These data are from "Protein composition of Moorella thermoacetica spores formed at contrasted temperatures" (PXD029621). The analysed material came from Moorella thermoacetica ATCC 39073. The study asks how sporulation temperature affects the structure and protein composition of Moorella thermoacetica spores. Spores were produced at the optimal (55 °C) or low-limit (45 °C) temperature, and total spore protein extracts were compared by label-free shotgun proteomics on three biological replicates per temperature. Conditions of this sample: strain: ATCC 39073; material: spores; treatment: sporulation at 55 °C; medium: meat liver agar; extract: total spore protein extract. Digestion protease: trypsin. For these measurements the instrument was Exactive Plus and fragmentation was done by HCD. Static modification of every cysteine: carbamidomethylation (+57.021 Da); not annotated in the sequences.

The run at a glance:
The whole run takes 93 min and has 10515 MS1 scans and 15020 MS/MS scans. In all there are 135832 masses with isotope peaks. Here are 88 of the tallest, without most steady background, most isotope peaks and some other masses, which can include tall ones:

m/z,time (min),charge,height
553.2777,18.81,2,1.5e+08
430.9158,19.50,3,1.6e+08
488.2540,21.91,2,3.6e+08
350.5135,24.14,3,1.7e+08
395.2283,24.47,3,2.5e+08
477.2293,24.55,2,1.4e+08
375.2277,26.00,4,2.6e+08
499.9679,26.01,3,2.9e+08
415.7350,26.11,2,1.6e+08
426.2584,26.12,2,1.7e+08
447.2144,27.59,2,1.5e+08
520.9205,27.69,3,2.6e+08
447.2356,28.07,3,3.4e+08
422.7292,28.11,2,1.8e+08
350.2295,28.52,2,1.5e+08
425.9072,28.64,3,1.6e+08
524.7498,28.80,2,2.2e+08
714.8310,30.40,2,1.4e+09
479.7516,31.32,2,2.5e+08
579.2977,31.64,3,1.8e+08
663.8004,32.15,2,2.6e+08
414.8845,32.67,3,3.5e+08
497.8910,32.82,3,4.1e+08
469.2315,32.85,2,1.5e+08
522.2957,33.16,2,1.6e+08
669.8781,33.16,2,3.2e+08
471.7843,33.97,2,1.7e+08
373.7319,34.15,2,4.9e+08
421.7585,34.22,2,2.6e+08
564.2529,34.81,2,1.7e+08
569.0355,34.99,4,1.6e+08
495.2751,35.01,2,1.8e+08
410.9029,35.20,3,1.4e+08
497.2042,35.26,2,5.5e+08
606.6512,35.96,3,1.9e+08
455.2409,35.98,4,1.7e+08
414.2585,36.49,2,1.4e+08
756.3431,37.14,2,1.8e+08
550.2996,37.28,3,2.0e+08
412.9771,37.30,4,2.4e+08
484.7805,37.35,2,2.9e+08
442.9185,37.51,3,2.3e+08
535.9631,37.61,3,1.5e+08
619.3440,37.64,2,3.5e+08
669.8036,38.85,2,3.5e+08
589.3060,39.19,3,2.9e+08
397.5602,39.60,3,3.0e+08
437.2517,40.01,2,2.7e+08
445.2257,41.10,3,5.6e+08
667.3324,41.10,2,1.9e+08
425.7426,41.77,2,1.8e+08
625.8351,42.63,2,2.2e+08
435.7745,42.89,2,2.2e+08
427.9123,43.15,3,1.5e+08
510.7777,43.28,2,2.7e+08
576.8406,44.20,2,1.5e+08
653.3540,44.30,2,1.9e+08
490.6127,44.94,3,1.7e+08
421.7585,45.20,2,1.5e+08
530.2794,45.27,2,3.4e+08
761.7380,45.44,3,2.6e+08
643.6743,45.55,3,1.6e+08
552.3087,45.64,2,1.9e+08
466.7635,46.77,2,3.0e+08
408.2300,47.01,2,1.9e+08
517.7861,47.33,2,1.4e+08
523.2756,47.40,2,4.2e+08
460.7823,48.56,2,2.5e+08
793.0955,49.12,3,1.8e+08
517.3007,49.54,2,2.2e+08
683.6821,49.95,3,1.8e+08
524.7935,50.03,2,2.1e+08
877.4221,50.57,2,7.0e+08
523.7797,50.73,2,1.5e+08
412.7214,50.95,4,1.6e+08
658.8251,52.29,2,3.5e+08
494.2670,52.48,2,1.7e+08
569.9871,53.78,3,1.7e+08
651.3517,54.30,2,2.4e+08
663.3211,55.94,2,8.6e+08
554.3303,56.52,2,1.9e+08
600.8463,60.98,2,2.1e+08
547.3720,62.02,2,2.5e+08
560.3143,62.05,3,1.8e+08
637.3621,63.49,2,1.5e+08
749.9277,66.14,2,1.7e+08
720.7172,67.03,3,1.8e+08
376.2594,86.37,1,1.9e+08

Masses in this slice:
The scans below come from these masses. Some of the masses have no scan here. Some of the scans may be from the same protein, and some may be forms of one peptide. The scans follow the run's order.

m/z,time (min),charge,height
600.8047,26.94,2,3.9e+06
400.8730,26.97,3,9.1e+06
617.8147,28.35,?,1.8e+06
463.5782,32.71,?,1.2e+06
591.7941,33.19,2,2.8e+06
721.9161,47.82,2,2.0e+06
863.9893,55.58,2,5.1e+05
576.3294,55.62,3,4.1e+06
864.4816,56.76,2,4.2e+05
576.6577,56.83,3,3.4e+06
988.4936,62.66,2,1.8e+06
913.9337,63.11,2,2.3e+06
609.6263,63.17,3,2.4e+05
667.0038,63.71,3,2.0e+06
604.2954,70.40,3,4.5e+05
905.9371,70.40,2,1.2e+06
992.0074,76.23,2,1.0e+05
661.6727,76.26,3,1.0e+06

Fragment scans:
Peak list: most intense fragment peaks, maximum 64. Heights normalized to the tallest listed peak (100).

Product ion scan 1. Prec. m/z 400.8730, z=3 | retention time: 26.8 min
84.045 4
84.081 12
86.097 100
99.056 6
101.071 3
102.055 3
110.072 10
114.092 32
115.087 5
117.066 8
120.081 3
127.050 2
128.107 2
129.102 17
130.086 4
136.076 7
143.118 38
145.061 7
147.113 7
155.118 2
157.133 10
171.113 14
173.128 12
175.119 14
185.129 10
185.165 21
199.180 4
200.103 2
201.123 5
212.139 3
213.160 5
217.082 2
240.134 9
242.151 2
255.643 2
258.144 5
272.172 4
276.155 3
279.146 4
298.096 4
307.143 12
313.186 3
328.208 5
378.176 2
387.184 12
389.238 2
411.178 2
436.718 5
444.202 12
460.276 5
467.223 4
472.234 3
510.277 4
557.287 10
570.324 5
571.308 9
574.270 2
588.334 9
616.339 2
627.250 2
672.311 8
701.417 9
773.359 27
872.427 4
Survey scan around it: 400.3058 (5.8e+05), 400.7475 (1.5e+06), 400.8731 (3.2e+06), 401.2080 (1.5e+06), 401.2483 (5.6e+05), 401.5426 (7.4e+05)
Proposed peptides:
1. GSIAVTDIHCK [0.99]
Source protein: Peptidase dimerization (Moth_1646, Q2RHZ1)
Ion assignments: 84.081 = imm. K-NH3, 86.097 = imm. L/I, 110.072 = imm. H, 117.066 = a2, 127.050 = b2-H2O, 129.102 = y1-H2O, 130.086 = y1-NH3, 143.118 = internal-AV-CO, 145.061 = b2, 147.113 = y1, 157.133 = internal-IA-CO, 171.113 = internal-AV, 173.128 = internal-SI-CO, 185.129 = internal-IA, 201.123 = internal-SI, 217.082 = internal-TD, 240.134 = b3-H2O, 258.144 = b3, 279.146 = y4^2+, 298.096 = internal-HC, 307.143 = y2, 378.176 = y6-H2O^2+, 387.184 = y6^2+, 411.178 = internal-IHC, 436.718 = y7^2+, 444.202 = y3, 467.223 = internal-TDIH, 472.234 = y8^2+, 557.287 = y4, 672.311 = y5, 773.359 = y6, 872.427 = y7

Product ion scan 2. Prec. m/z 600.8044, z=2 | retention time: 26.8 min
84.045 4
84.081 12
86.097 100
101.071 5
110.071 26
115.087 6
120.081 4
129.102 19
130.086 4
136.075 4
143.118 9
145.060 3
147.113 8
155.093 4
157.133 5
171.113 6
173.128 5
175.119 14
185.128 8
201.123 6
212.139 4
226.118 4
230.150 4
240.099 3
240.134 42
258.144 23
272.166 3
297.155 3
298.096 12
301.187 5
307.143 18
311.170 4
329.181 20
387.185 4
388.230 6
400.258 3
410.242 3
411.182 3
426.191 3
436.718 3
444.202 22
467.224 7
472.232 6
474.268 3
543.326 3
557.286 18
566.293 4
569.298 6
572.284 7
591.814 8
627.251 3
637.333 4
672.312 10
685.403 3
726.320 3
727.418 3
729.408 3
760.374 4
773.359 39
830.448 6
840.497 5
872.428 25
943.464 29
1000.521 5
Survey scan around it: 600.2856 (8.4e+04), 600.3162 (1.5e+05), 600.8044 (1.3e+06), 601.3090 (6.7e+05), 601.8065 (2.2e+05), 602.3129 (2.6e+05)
Same neutral mass as scan 1, in a different charge state and at about the same time. Shared peaks include that scan's y3, y4, y5, y6, y6^2+, y7, y7^2+ and y8^2+.
Proposed peptides:
1. GSIAVTDIHCK [0.99]
Source protein: Peptidase dimerization (Moth_1646, Q2RHZ1)
Ion assignments: 84.081 = imm. K-NH3, 86.097 = imm. L/I, 110.071 = imm. H, 129.102 = y1-H2O, 130.086 = y1-NH3, 143.118 = internal-AV-CO, 145.060 = b2, 147.113 = y1, 157.133 = internal-IA-CO, 171.113 = internal-AV, 173.128 = internal-SI-CO, 185.128 = internal-IA, 201.123 = internal-SI, 230.150 = a3, 240.134 = b3-H2O, 258.144 = b3, 298.096 = internal-HC, 301.187 = a4, 307.143 = y2, 311.170 = b4-H2O, 329.181 = b4, 387.185 = y6^2+, 410.242 = b5-H2O, 411.182 = internal-IHC, 426.191 = y3-H2O, 436.718 = y7^2+, 444.202 = y3, 467.224 = internal-TDIH, 472.232 = y8^2+, 557.286 = y4, 672.312 = y5, 773.359 = y6, 872.428 = y7, 943.464 = y8

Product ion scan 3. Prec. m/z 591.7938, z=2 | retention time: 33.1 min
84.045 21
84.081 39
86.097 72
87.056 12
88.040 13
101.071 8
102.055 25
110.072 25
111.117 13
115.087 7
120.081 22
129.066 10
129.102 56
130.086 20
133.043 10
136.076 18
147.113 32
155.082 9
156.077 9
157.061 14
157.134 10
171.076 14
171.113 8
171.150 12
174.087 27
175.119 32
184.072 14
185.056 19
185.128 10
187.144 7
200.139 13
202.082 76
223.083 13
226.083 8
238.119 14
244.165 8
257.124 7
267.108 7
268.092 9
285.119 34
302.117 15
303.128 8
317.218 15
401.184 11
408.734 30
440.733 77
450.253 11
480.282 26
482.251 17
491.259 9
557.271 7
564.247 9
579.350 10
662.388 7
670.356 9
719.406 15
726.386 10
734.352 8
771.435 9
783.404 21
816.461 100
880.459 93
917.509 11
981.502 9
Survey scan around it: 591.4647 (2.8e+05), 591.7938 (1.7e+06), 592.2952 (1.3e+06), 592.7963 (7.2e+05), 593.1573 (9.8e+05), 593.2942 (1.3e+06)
Proposed peptides:
1. NSTPGM[Oxidation]VYGLK [0.99]
Source protein: Peptidase dimerization (Moth_1646, Q2RHZ1)
Ion assignments: 84.081 = imm. K-NH3, 86.097 = imm. L/I, 87.056 = a1, 129.102 = y1-H2O, 130.086 = y1-NH3, 136.076 = imm. Y, 147.113 = y1, 155.082 = internal-PG, 171.113 = internal-GL, 174.087 = a2, 184.072 = b2-H2O, 185.056 = b2-NH3, 202.082 = b2, 285.119 = b3-H2O, 302.117 = internal-PGM[Oxidation], 303.128 = b3, 317.218 = y3, 401.184 = internal-PGM[Oxidation]V, 408.734 = y8-CH4SO^2+, 440.733 = y8^2+, 480.282 = y4, 482.251 = y9-H2O^2+, 491.259 = y9^2+, 564.247 = internal-PGM[Oxidation]VY, 579.350 = y5, 662.388 = y6-CH4SO, 719.406 = y7-CH4SO, 726.386 = y6, 783.404 = y7, 816.461 = y8-CH4SO, 880.459 = y8, 917.509 = y9-CH4SO, 981.502 = y9

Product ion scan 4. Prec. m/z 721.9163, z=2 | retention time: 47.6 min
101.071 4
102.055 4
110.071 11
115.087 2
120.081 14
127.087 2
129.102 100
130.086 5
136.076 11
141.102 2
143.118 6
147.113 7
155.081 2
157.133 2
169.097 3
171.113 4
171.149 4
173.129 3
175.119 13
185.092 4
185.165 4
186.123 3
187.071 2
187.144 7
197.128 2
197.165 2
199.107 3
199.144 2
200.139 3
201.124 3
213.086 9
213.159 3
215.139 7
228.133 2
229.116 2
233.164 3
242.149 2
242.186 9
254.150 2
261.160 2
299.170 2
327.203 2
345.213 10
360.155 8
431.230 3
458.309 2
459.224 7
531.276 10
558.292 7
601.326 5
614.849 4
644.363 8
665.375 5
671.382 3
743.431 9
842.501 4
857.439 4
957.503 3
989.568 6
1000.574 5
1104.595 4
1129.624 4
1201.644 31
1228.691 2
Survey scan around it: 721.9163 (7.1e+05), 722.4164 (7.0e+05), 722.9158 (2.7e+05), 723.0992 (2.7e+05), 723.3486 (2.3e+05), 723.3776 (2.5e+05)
Proposed peptides:
1. IKPDFVVIGEPTK [0.99]
Source protein: Peptidase dimerization (Moth_1646, Q2RHZ1)
Ion assignments: 102.055 = imm. E, 120.081 = imm. F, 129.102 = y1-H2O, 130.086 = y1-NH3, 147.113 = y1, 242.186 = b2, 327.203 = y3-H2O, 345.213 = y3, 360.155 = internal-PDF, 459.224 = internal-PDFV, 531.276 = y5, 558.292 = internal-PDFVV, 644.363 = y6, 665.375 = y12^2+, 743.431 = y7, 842.501 = y8, 989.568 = y9, 1104.595 = y10, 1201.644 = y11

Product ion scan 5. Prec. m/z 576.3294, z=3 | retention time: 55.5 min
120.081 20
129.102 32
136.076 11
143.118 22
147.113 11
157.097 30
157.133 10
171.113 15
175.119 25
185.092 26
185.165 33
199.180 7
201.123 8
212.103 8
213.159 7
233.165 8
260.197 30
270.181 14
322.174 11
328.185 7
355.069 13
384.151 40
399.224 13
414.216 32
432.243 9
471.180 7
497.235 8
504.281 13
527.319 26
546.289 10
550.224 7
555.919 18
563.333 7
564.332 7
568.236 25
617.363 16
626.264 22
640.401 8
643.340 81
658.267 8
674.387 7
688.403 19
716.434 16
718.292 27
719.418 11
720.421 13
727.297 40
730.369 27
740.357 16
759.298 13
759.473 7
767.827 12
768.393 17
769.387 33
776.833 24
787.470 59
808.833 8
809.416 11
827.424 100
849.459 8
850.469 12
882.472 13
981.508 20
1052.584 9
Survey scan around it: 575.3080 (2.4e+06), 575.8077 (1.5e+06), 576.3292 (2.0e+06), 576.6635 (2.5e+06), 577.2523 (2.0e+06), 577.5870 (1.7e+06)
Proposed peptides:
1. FLKDIVAIPSPNGDIK [0.99]
Source protein: Peptidase dimerization (Moth_1646, Q2RHZ1)
Ion assignments: 120.081 = imm. F, 129.102 = y1-H2O, 147.113 = y1, 233.165 = a2, 260.197 = y2, 322.174 = y6^2+, 328.185 = internal-DIV, 384.151 = internal-PNGD, 399.224 = internal-DIVA, 414.216 = y8^2+, 432.243 = y4, 497.235 = internal-PNGDI, 504.281 = b4, 546.289 = y5, 568.236 = internal-PSPNGD, 617.363 = b5, 643.340 = y6, 716.434 = b6, 730.369 = y7, 759.473 = a7, 787.470 = b7, 809.416 = y8-H2O, 827.424 = y8

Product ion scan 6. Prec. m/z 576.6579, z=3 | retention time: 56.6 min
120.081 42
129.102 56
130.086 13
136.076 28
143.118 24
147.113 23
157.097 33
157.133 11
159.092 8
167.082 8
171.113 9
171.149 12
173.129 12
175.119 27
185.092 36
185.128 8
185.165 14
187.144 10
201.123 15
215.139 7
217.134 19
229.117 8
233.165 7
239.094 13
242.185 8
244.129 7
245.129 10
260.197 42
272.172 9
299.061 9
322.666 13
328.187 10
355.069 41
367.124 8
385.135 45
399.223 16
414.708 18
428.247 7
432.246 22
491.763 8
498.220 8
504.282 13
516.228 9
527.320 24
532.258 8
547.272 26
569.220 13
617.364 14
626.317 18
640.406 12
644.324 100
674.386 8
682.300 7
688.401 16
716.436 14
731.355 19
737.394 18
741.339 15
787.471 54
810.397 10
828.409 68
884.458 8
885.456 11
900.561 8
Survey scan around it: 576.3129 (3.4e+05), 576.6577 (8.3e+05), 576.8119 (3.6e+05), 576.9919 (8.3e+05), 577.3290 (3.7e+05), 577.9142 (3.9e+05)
Against scan 5, the neutral mass is about 0.99 Da heavier. Recurring here: that scan's b4, b5, b6, b7, y1, y2 and y4. Moved by the same mass, divided by the ion's charge: that scan's y5 to 547.272, y6 to 644.324, y6^2+ to 322.666, y7 to 731.355, y8 to 828.409.
Proposed peptides:
1. FLKDIVAIPSPN[Deamidated]GDIK [0.99]
Source protein: Peptidase dimerization (Moth_1646, Q2RHZ1)
Ion assignments: 120.081 = imm. F, 129.102 = y1-H2O, 130.086 = y1-NH3, 143.118 = internal-VA-CO, 147.113 = y1, 157.097 = internal-PS-CO, 157.133 = internal-AI-CO, 167.082 = internal-PS-H2O, 171.113 = internal-VA, 185.092 = internal-PS, 185.128 = internal-AI, 201.123 = internal-DI-CO, 229.117 = internal-DI, 233.165 = a2, 242.185 = y2-H2O, 244.129 = b4-NH3^2+, 260.197 = y2, 322.666 = y6^2+, 328.187 = internal-DIV, 385.135 = internal-PN[Deamidated]GD, 399.223 = internal-DIVA, 414.708 = y8^2+, 432.246 = y4, 498.220 = internal-PN[Deamidated]GDI, 504.282 = b4, 547.272 = y5, 569.220 = internal-PSPN[Deamidated]GD, 617.364 = b5, 626.317 = y6-H2O, 644.324 = y6, 716.436 = b6, 731.355 = y7, 787.471 = b7, 810.397 = y8-H2O, 828.409 = y8, 900.561 = b8

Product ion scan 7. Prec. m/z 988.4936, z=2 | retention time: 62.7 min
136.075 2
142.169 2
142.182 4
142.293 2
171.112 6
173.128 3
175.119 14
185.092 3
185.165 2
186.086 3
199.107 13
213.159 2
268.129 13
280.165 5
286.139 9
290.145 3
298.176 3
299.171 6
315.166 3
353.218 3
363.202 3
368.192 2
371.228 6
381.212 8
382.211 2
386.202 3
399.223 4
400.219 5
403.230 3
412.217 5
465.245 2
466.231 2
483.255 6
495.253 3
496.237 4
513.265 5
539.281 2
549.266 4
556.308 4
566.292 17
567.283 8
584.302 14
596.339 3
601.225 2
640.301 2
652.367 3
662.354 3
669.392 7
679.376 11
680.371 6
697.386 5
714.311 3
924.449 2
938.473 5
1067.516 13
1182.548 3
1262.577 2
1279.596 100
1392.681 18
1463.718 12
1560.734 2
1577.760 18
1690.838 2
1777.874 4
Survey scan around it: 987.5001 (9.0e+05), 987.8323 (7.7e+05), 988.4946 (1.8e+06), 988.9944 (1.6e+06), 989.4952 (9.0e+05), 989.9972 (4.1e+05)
Proposed peptides:
1. TPSINALPDECVIYIDR [0.99]
Source protein: Peptidase dimerization (Moth_1646, Q2RHZ1)
Ion assignments: 136.075 = imm. Y, 171.112 = a2, 175.119 = y1, 185.092 = internal-PS, 185.165 = internal-VI-CO, 186.086 = internal-NA, 199.107 = b2, 213.159 = internal-VI, 268.129 = b3-H2O, 280.165 = internal-PSI-H2O, 286.139 = b3, 290.145 = y2, 298.176 = internal-PSI, 299.171 = internal-INA, 315.166 = internal-SIN, 371.228 = a4, 381.212 = b4-H2O, 386.202 = y3-NH3, 399.223 = b4, 403.230 = y3, 412.217 = internal-PSIN, 483.255 = internal-PSINA, 495.253 = b5-H2O, 496.237 = b5-NH3, 513.265 = b5, 549.266 = y4-NH3, 556.308 = a6, 566.292 = y4, 584.302 = b6, 596.339 = internal-PSINAL, 601.225 = internal-PDECV, 640.301 = y10^2+, 662.354 = y5-NH3, 669.392 = a7, 679.376 = y5, 697.386 = b7, 714.311 = internal-PDECVI, 938.473 = y7, 1067.516 = y8, 1182.548 = y9, 1262.577 = y10-NH3, 1279.596 = y10, 1392.681 = y11, 1463.718 = y12, 1560.734 = y13-NH3, 1577.760 = y13, 1690.838 = y14, 1777.874 = y15

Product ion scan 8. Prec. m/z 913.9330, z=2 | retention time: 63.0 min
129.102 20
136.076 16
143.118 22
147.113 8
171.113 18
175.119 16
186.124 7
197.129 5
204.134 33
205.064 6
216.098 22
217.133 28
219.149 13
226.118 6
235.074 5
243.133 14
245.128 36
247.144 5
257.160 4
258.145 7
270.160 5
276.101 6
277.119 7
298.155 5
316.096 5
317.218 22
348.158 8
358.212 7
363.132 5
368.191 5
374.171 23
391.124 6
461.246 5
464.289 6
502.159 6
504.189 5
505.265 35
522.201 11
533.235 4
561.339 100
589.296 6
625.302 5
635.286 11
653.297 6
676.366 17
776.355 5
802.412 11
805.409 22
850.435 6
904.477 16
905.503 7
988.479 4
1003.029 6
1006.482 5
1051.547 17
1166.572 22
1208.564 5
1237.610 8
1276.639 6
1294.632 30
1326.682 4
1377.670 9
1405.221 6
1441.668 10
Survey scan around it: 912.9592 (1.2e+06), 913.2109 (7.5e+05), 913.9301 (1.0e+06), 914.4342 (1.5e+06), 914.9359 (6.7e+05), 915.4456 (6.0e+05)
Proposed peptides:
1. GISQM[Oxidation]GADFVEDPFLGK [0.99]
Source protein: Peptidase dimerization (Moth_1646, Q2RHZ1)
Ion assignments: 129.102 = y1-H2O, 143.118 = a2, 147.113 = y1, 171.113 = b2, 186.124 = y2-H2O, 204.134 = y2, 205.064 = internal-M[Oxidation]G, 216.098 = internal-SQ, 217.133 = internal-PF-CO, 219.149 = internal-FV-CO, 245.128 = internal-PF, 247.144 = internal-FV, 258.145 = b3, 276.101 = internal-QM[Oxidation], 317.218 = y3, 358.212 = internal-PFL, 363.132 = internal-SQM[Oxidation], 368.191 = b4-H2O, 464.289 = y4, 533.235 = b5, 561.339 = y5, 676.366 = y6, 776.355 = y14-H2O^2+, 805.409 = y7, 904.477 = y8, 1051.547 = y9, 1166.572 = y10, 1237.610 = y11, 1294.632 = y12, 1377.670 = y13-CH4SO, 1441.668 = y13

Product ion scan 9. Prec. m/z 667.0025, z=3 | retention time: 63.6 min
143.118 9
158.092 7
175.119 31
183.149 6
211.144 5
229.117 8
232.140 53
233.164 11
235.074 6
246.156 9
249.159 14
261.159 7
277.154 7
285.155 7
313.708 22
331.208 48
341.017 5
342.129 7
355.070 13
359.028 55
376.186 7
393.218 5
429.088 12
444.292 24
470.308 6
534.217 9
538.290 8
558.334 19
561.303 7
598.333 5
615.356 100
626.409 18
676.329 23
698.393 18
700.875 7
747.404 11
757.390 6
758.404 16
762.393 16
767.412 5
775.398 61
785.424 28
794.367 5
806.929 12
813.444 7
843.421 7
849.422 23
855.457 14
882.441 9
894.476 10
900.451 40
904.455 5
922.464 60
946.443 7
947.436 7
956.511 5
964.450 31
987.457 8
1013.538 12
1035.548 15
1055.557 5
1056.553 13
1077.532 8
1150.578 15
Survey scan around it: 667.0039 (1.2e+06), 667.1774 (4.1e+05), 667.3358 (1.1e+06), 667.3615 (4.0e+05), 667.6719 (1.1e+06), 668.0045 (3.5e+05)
Proposed peptides:
1. KLGFDDVFLDSM[Oxidation]GNIVGR [0.99]
Source protein: Peptidase dimerization (Moth_1646, Q2RHZ1)
Ion assignments: 158.092 = y1-NH3, 175.119 = y1, 229.117 = internal-LD, 232.140 = y2, 233.164 = internal-FL-CO, 235.074 = internal-SM[Oxidation], 261.159 = internal-FL, 285.155 = internal-GNI, 331.208 = y3, 376.186 = internal-FLD, 444.292 = y4, 558.334 = y5, 561.303 = b5, 598.333 = y6-NH3, 615.356 = y6, 676.329 = b6, 698.393 = y7-CH4SO, 747.404 = a7, 757.390 = b7-H2O, 762.393 = y7, 775.398 = b7, 785.424 = y8-CH4SO, 849.422 = y8, 894.476 = a8, 900.451 = y9-CH4SO, 904.455 = b8-H2O, 922.464 = b8, 946.443 = y9-H2O, 964.450 = y9, 1013.538 = y10-CH4SO, 1035.548 = b9, 1077.532 = y10, 1150.578 = b10

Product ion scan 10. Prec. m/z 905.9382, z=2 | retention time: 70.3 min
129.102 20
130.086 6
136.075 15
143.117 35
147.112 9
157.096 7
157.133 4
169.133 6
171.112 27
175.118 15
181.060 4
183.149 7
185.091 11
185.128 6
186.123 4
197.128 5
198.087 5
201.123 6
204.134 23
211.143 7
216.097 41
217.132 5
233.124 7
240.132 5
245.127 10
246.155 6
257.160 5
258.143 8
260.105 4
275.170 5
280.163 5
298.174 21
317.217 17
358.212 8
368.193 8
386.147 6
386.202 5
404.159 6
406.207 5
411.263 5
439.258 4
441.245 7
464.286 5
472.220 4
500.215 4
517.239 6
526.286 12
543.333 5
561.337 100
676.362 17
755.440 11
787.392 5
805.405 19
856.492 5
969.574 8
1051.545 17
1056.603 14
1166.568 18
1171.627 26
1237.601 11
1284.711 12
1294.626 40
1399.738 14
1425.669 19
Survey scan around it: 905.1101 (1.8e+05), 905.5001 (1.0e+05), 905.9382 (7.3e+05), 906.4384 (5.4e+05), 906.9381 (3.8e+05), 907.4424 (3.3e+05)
Against scan 8, the neutral mass is about 15.99 Da lighter. The peaks in common include scan 8's y4, y5, y6, y7, y9, y10, y11 and y12. Shifted by that mass: scan 8's b5 to 517.239, y13 to 1425.669.
Proposed peptides:
1. GISQMGADFVEDPFLGK [0.99]
Source protein: Peptidase dimerization (Moth_1646, Q2RHZ1)
Ion assignments: 129.102 = y1-H2O, 130.086 = y1-NH3, 143.117 = a2, 147.112 = y1, 171.112 = b2, 186.123 = y2-H2O, 198.087 = internal-SQ-H2O, 201.123 = internal-IS, 204.134 = y2, 216.097 = internal-SQ, 217.132 = internal-PF-CO, 240.132 = b3-H2O, 245.127 = internal-PF, 258.143 = b3, 260.105 = internal-QM, 317.217 = y3, 358.212 = internal-PFL, 368.193 = b4-H2O, 386.202 = b4, 404.159 = internal-SQMG, 464.286 = y4, 500.215 = b5-NH3, 517.239 = b5, 561.337 = y5, 676.362 = y6, 787.392 = y7-H2O, 805.405 = y7, 1051.545 = y9, 1166.568 = y10, 1237.601 = y11, 1294.626 = y12, 1425.669 = y13

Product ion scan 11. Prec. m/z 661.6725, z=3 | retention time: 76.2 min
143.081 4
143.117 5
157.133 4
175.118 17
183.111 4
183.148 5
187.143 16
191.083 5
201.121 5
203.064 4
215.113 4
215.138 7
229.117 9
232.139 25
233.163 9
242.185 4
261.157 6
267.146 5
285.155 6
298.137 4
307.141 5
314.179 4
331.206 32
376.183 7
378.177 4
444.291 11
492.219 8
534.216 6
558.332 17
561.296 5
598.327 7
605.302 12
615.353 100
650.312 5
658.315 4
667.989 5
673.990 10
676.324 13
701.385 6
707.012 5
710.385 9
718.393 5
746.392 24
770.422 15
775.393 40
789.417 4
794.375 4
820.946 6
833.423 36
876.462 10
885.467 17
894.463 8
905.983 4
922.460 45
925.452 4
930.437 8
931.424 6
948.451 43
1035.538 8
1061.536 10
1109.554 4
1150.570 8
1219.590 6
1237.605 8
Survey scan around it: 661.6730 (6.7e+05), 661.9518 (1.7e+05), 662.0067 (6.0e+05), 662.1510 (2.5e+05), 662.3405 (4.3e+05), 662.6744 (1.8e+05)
Compared with scan 9, the neutral mass is about 15.99 Da lighter. Shared peaks include that scan's b9, b10, y1, y2, y3, y4, y5 and y6. Moved by the same mass: that scan's y7 to 746.392, y8 to 833.423, y9 to 948.451, y10 to 1061.536.
Proposed peptides:
1. KLGFDDVFLDSMGNIVGR [0.99]
Source protein: Peptidase dimerization (Moth_1646, Q2RHZ1)
Ion assignments: 175.118 = y1, 201.121 = internal-LD-CO, 203.064 = internal-DS, 215.113 = y2-NH3, 229.117 = internal-LD, 232.139 = y2, 233.163 = internal-FL-CO, 242.185 = b2, 261.157 = internal-FL, 285.155 = internal-GNI, 314.179 = y3-NH3, 331.206 = y3, 376.183 = internal-FLD, 444.291 = y4, 558.332 = y5, 561.296 = b5, 598.327 = y6-NH3, 615.353 = y6, 658.315 = b6-H2O, 676.324 = b6, 746.392 = y7, 775.393 = b7, 833.423 = y8, 894.463 = a8, 922.460 = b8, 930.437 = y9-H2O, 931.424 = y9-NH3, 948.451 = y9, 1035.538 = b9, 1061.536 = y10, 1150.570 = b10, 1219.590 = b11-H2O, 1237.605 = b11

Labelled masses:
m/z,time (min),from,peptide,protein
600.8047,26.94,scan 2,GSIAVTDIHCK,Peptidase dimerization (Q2RHZ1)
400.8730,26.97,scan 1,GSIAVTDIHCK,Peptidase dimerization (Q2RHZ1)
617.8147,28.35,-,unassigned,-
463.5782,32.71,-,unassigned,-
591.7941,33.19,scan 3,NSTPGM[Oxidation]VYGLK,Peptidase dimerization (Q2RHZ1)
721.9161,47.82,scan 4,IKPDFVVIGEPTK,Peptidase dimerization (Q2RHZ1)
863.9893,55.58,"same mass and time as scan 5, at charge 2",FLKDIVAIPSPNGDIK,Peptidase dimerization (Q2RHZ1)
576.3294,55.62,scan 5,FLKDIVAIPSPNGDIK,Peptidase dimerization (Q2RHZ1)
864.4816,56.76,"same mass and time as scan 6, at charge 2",FLKDIVAIPSPN[Deamidated]GDIK,Peptidase dimerization (Q2RHZ1)
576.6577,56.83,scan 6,FLKDIVAIPSPN[Deamidated]GDIK,Peptidase dimerization (Q2RHZ1)
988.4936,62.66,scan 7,TPSINALPDECVIYIDR,Peptidase dimerization (Q2RHZ1)
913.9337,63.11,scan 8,GISQM[Oxidation]GADFVEDPFLGK,Peptidase dimerization (Q2RHZ1)
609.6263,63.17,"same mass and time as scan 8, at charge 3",GISQM[Oxidation]GADFVEDPFLGK,Peptidase dimerization (Q2RHZ1)
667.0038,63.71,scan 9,KLGFDDVFLDSM[Oxidation]GNIVGR,Peptidase dimerization (Q2RHZ1)
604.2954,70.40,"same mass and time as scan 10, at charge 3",GISQMGADFVEDPFLGK,Peptidase dimerization (Q2RHZ1)
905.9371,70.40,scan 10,GISQMGADFVEDPFLGK,Peptidase dimerization (Q2RHZ1)
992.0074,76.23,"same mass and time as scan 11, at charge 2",KLGFDDVFLDSMGNIVGR,Peptidase dimerization (Q2RHZ1)
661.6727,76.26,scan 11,KLGFDDVFLDSMGNIVGR,Peptidase dimerization (Q2RHZ1)

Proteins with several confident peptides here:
- Scans 1, 2, 3, 4, 5, 6, 7, 8, 9, 10 and 11: 7 peptides of Peptidase dimerization (Moth_1646, Q2RHZ1). These scans cover residues 23-38, 50-67, 116-126, 163-175 and 218-262 of its 401 residues.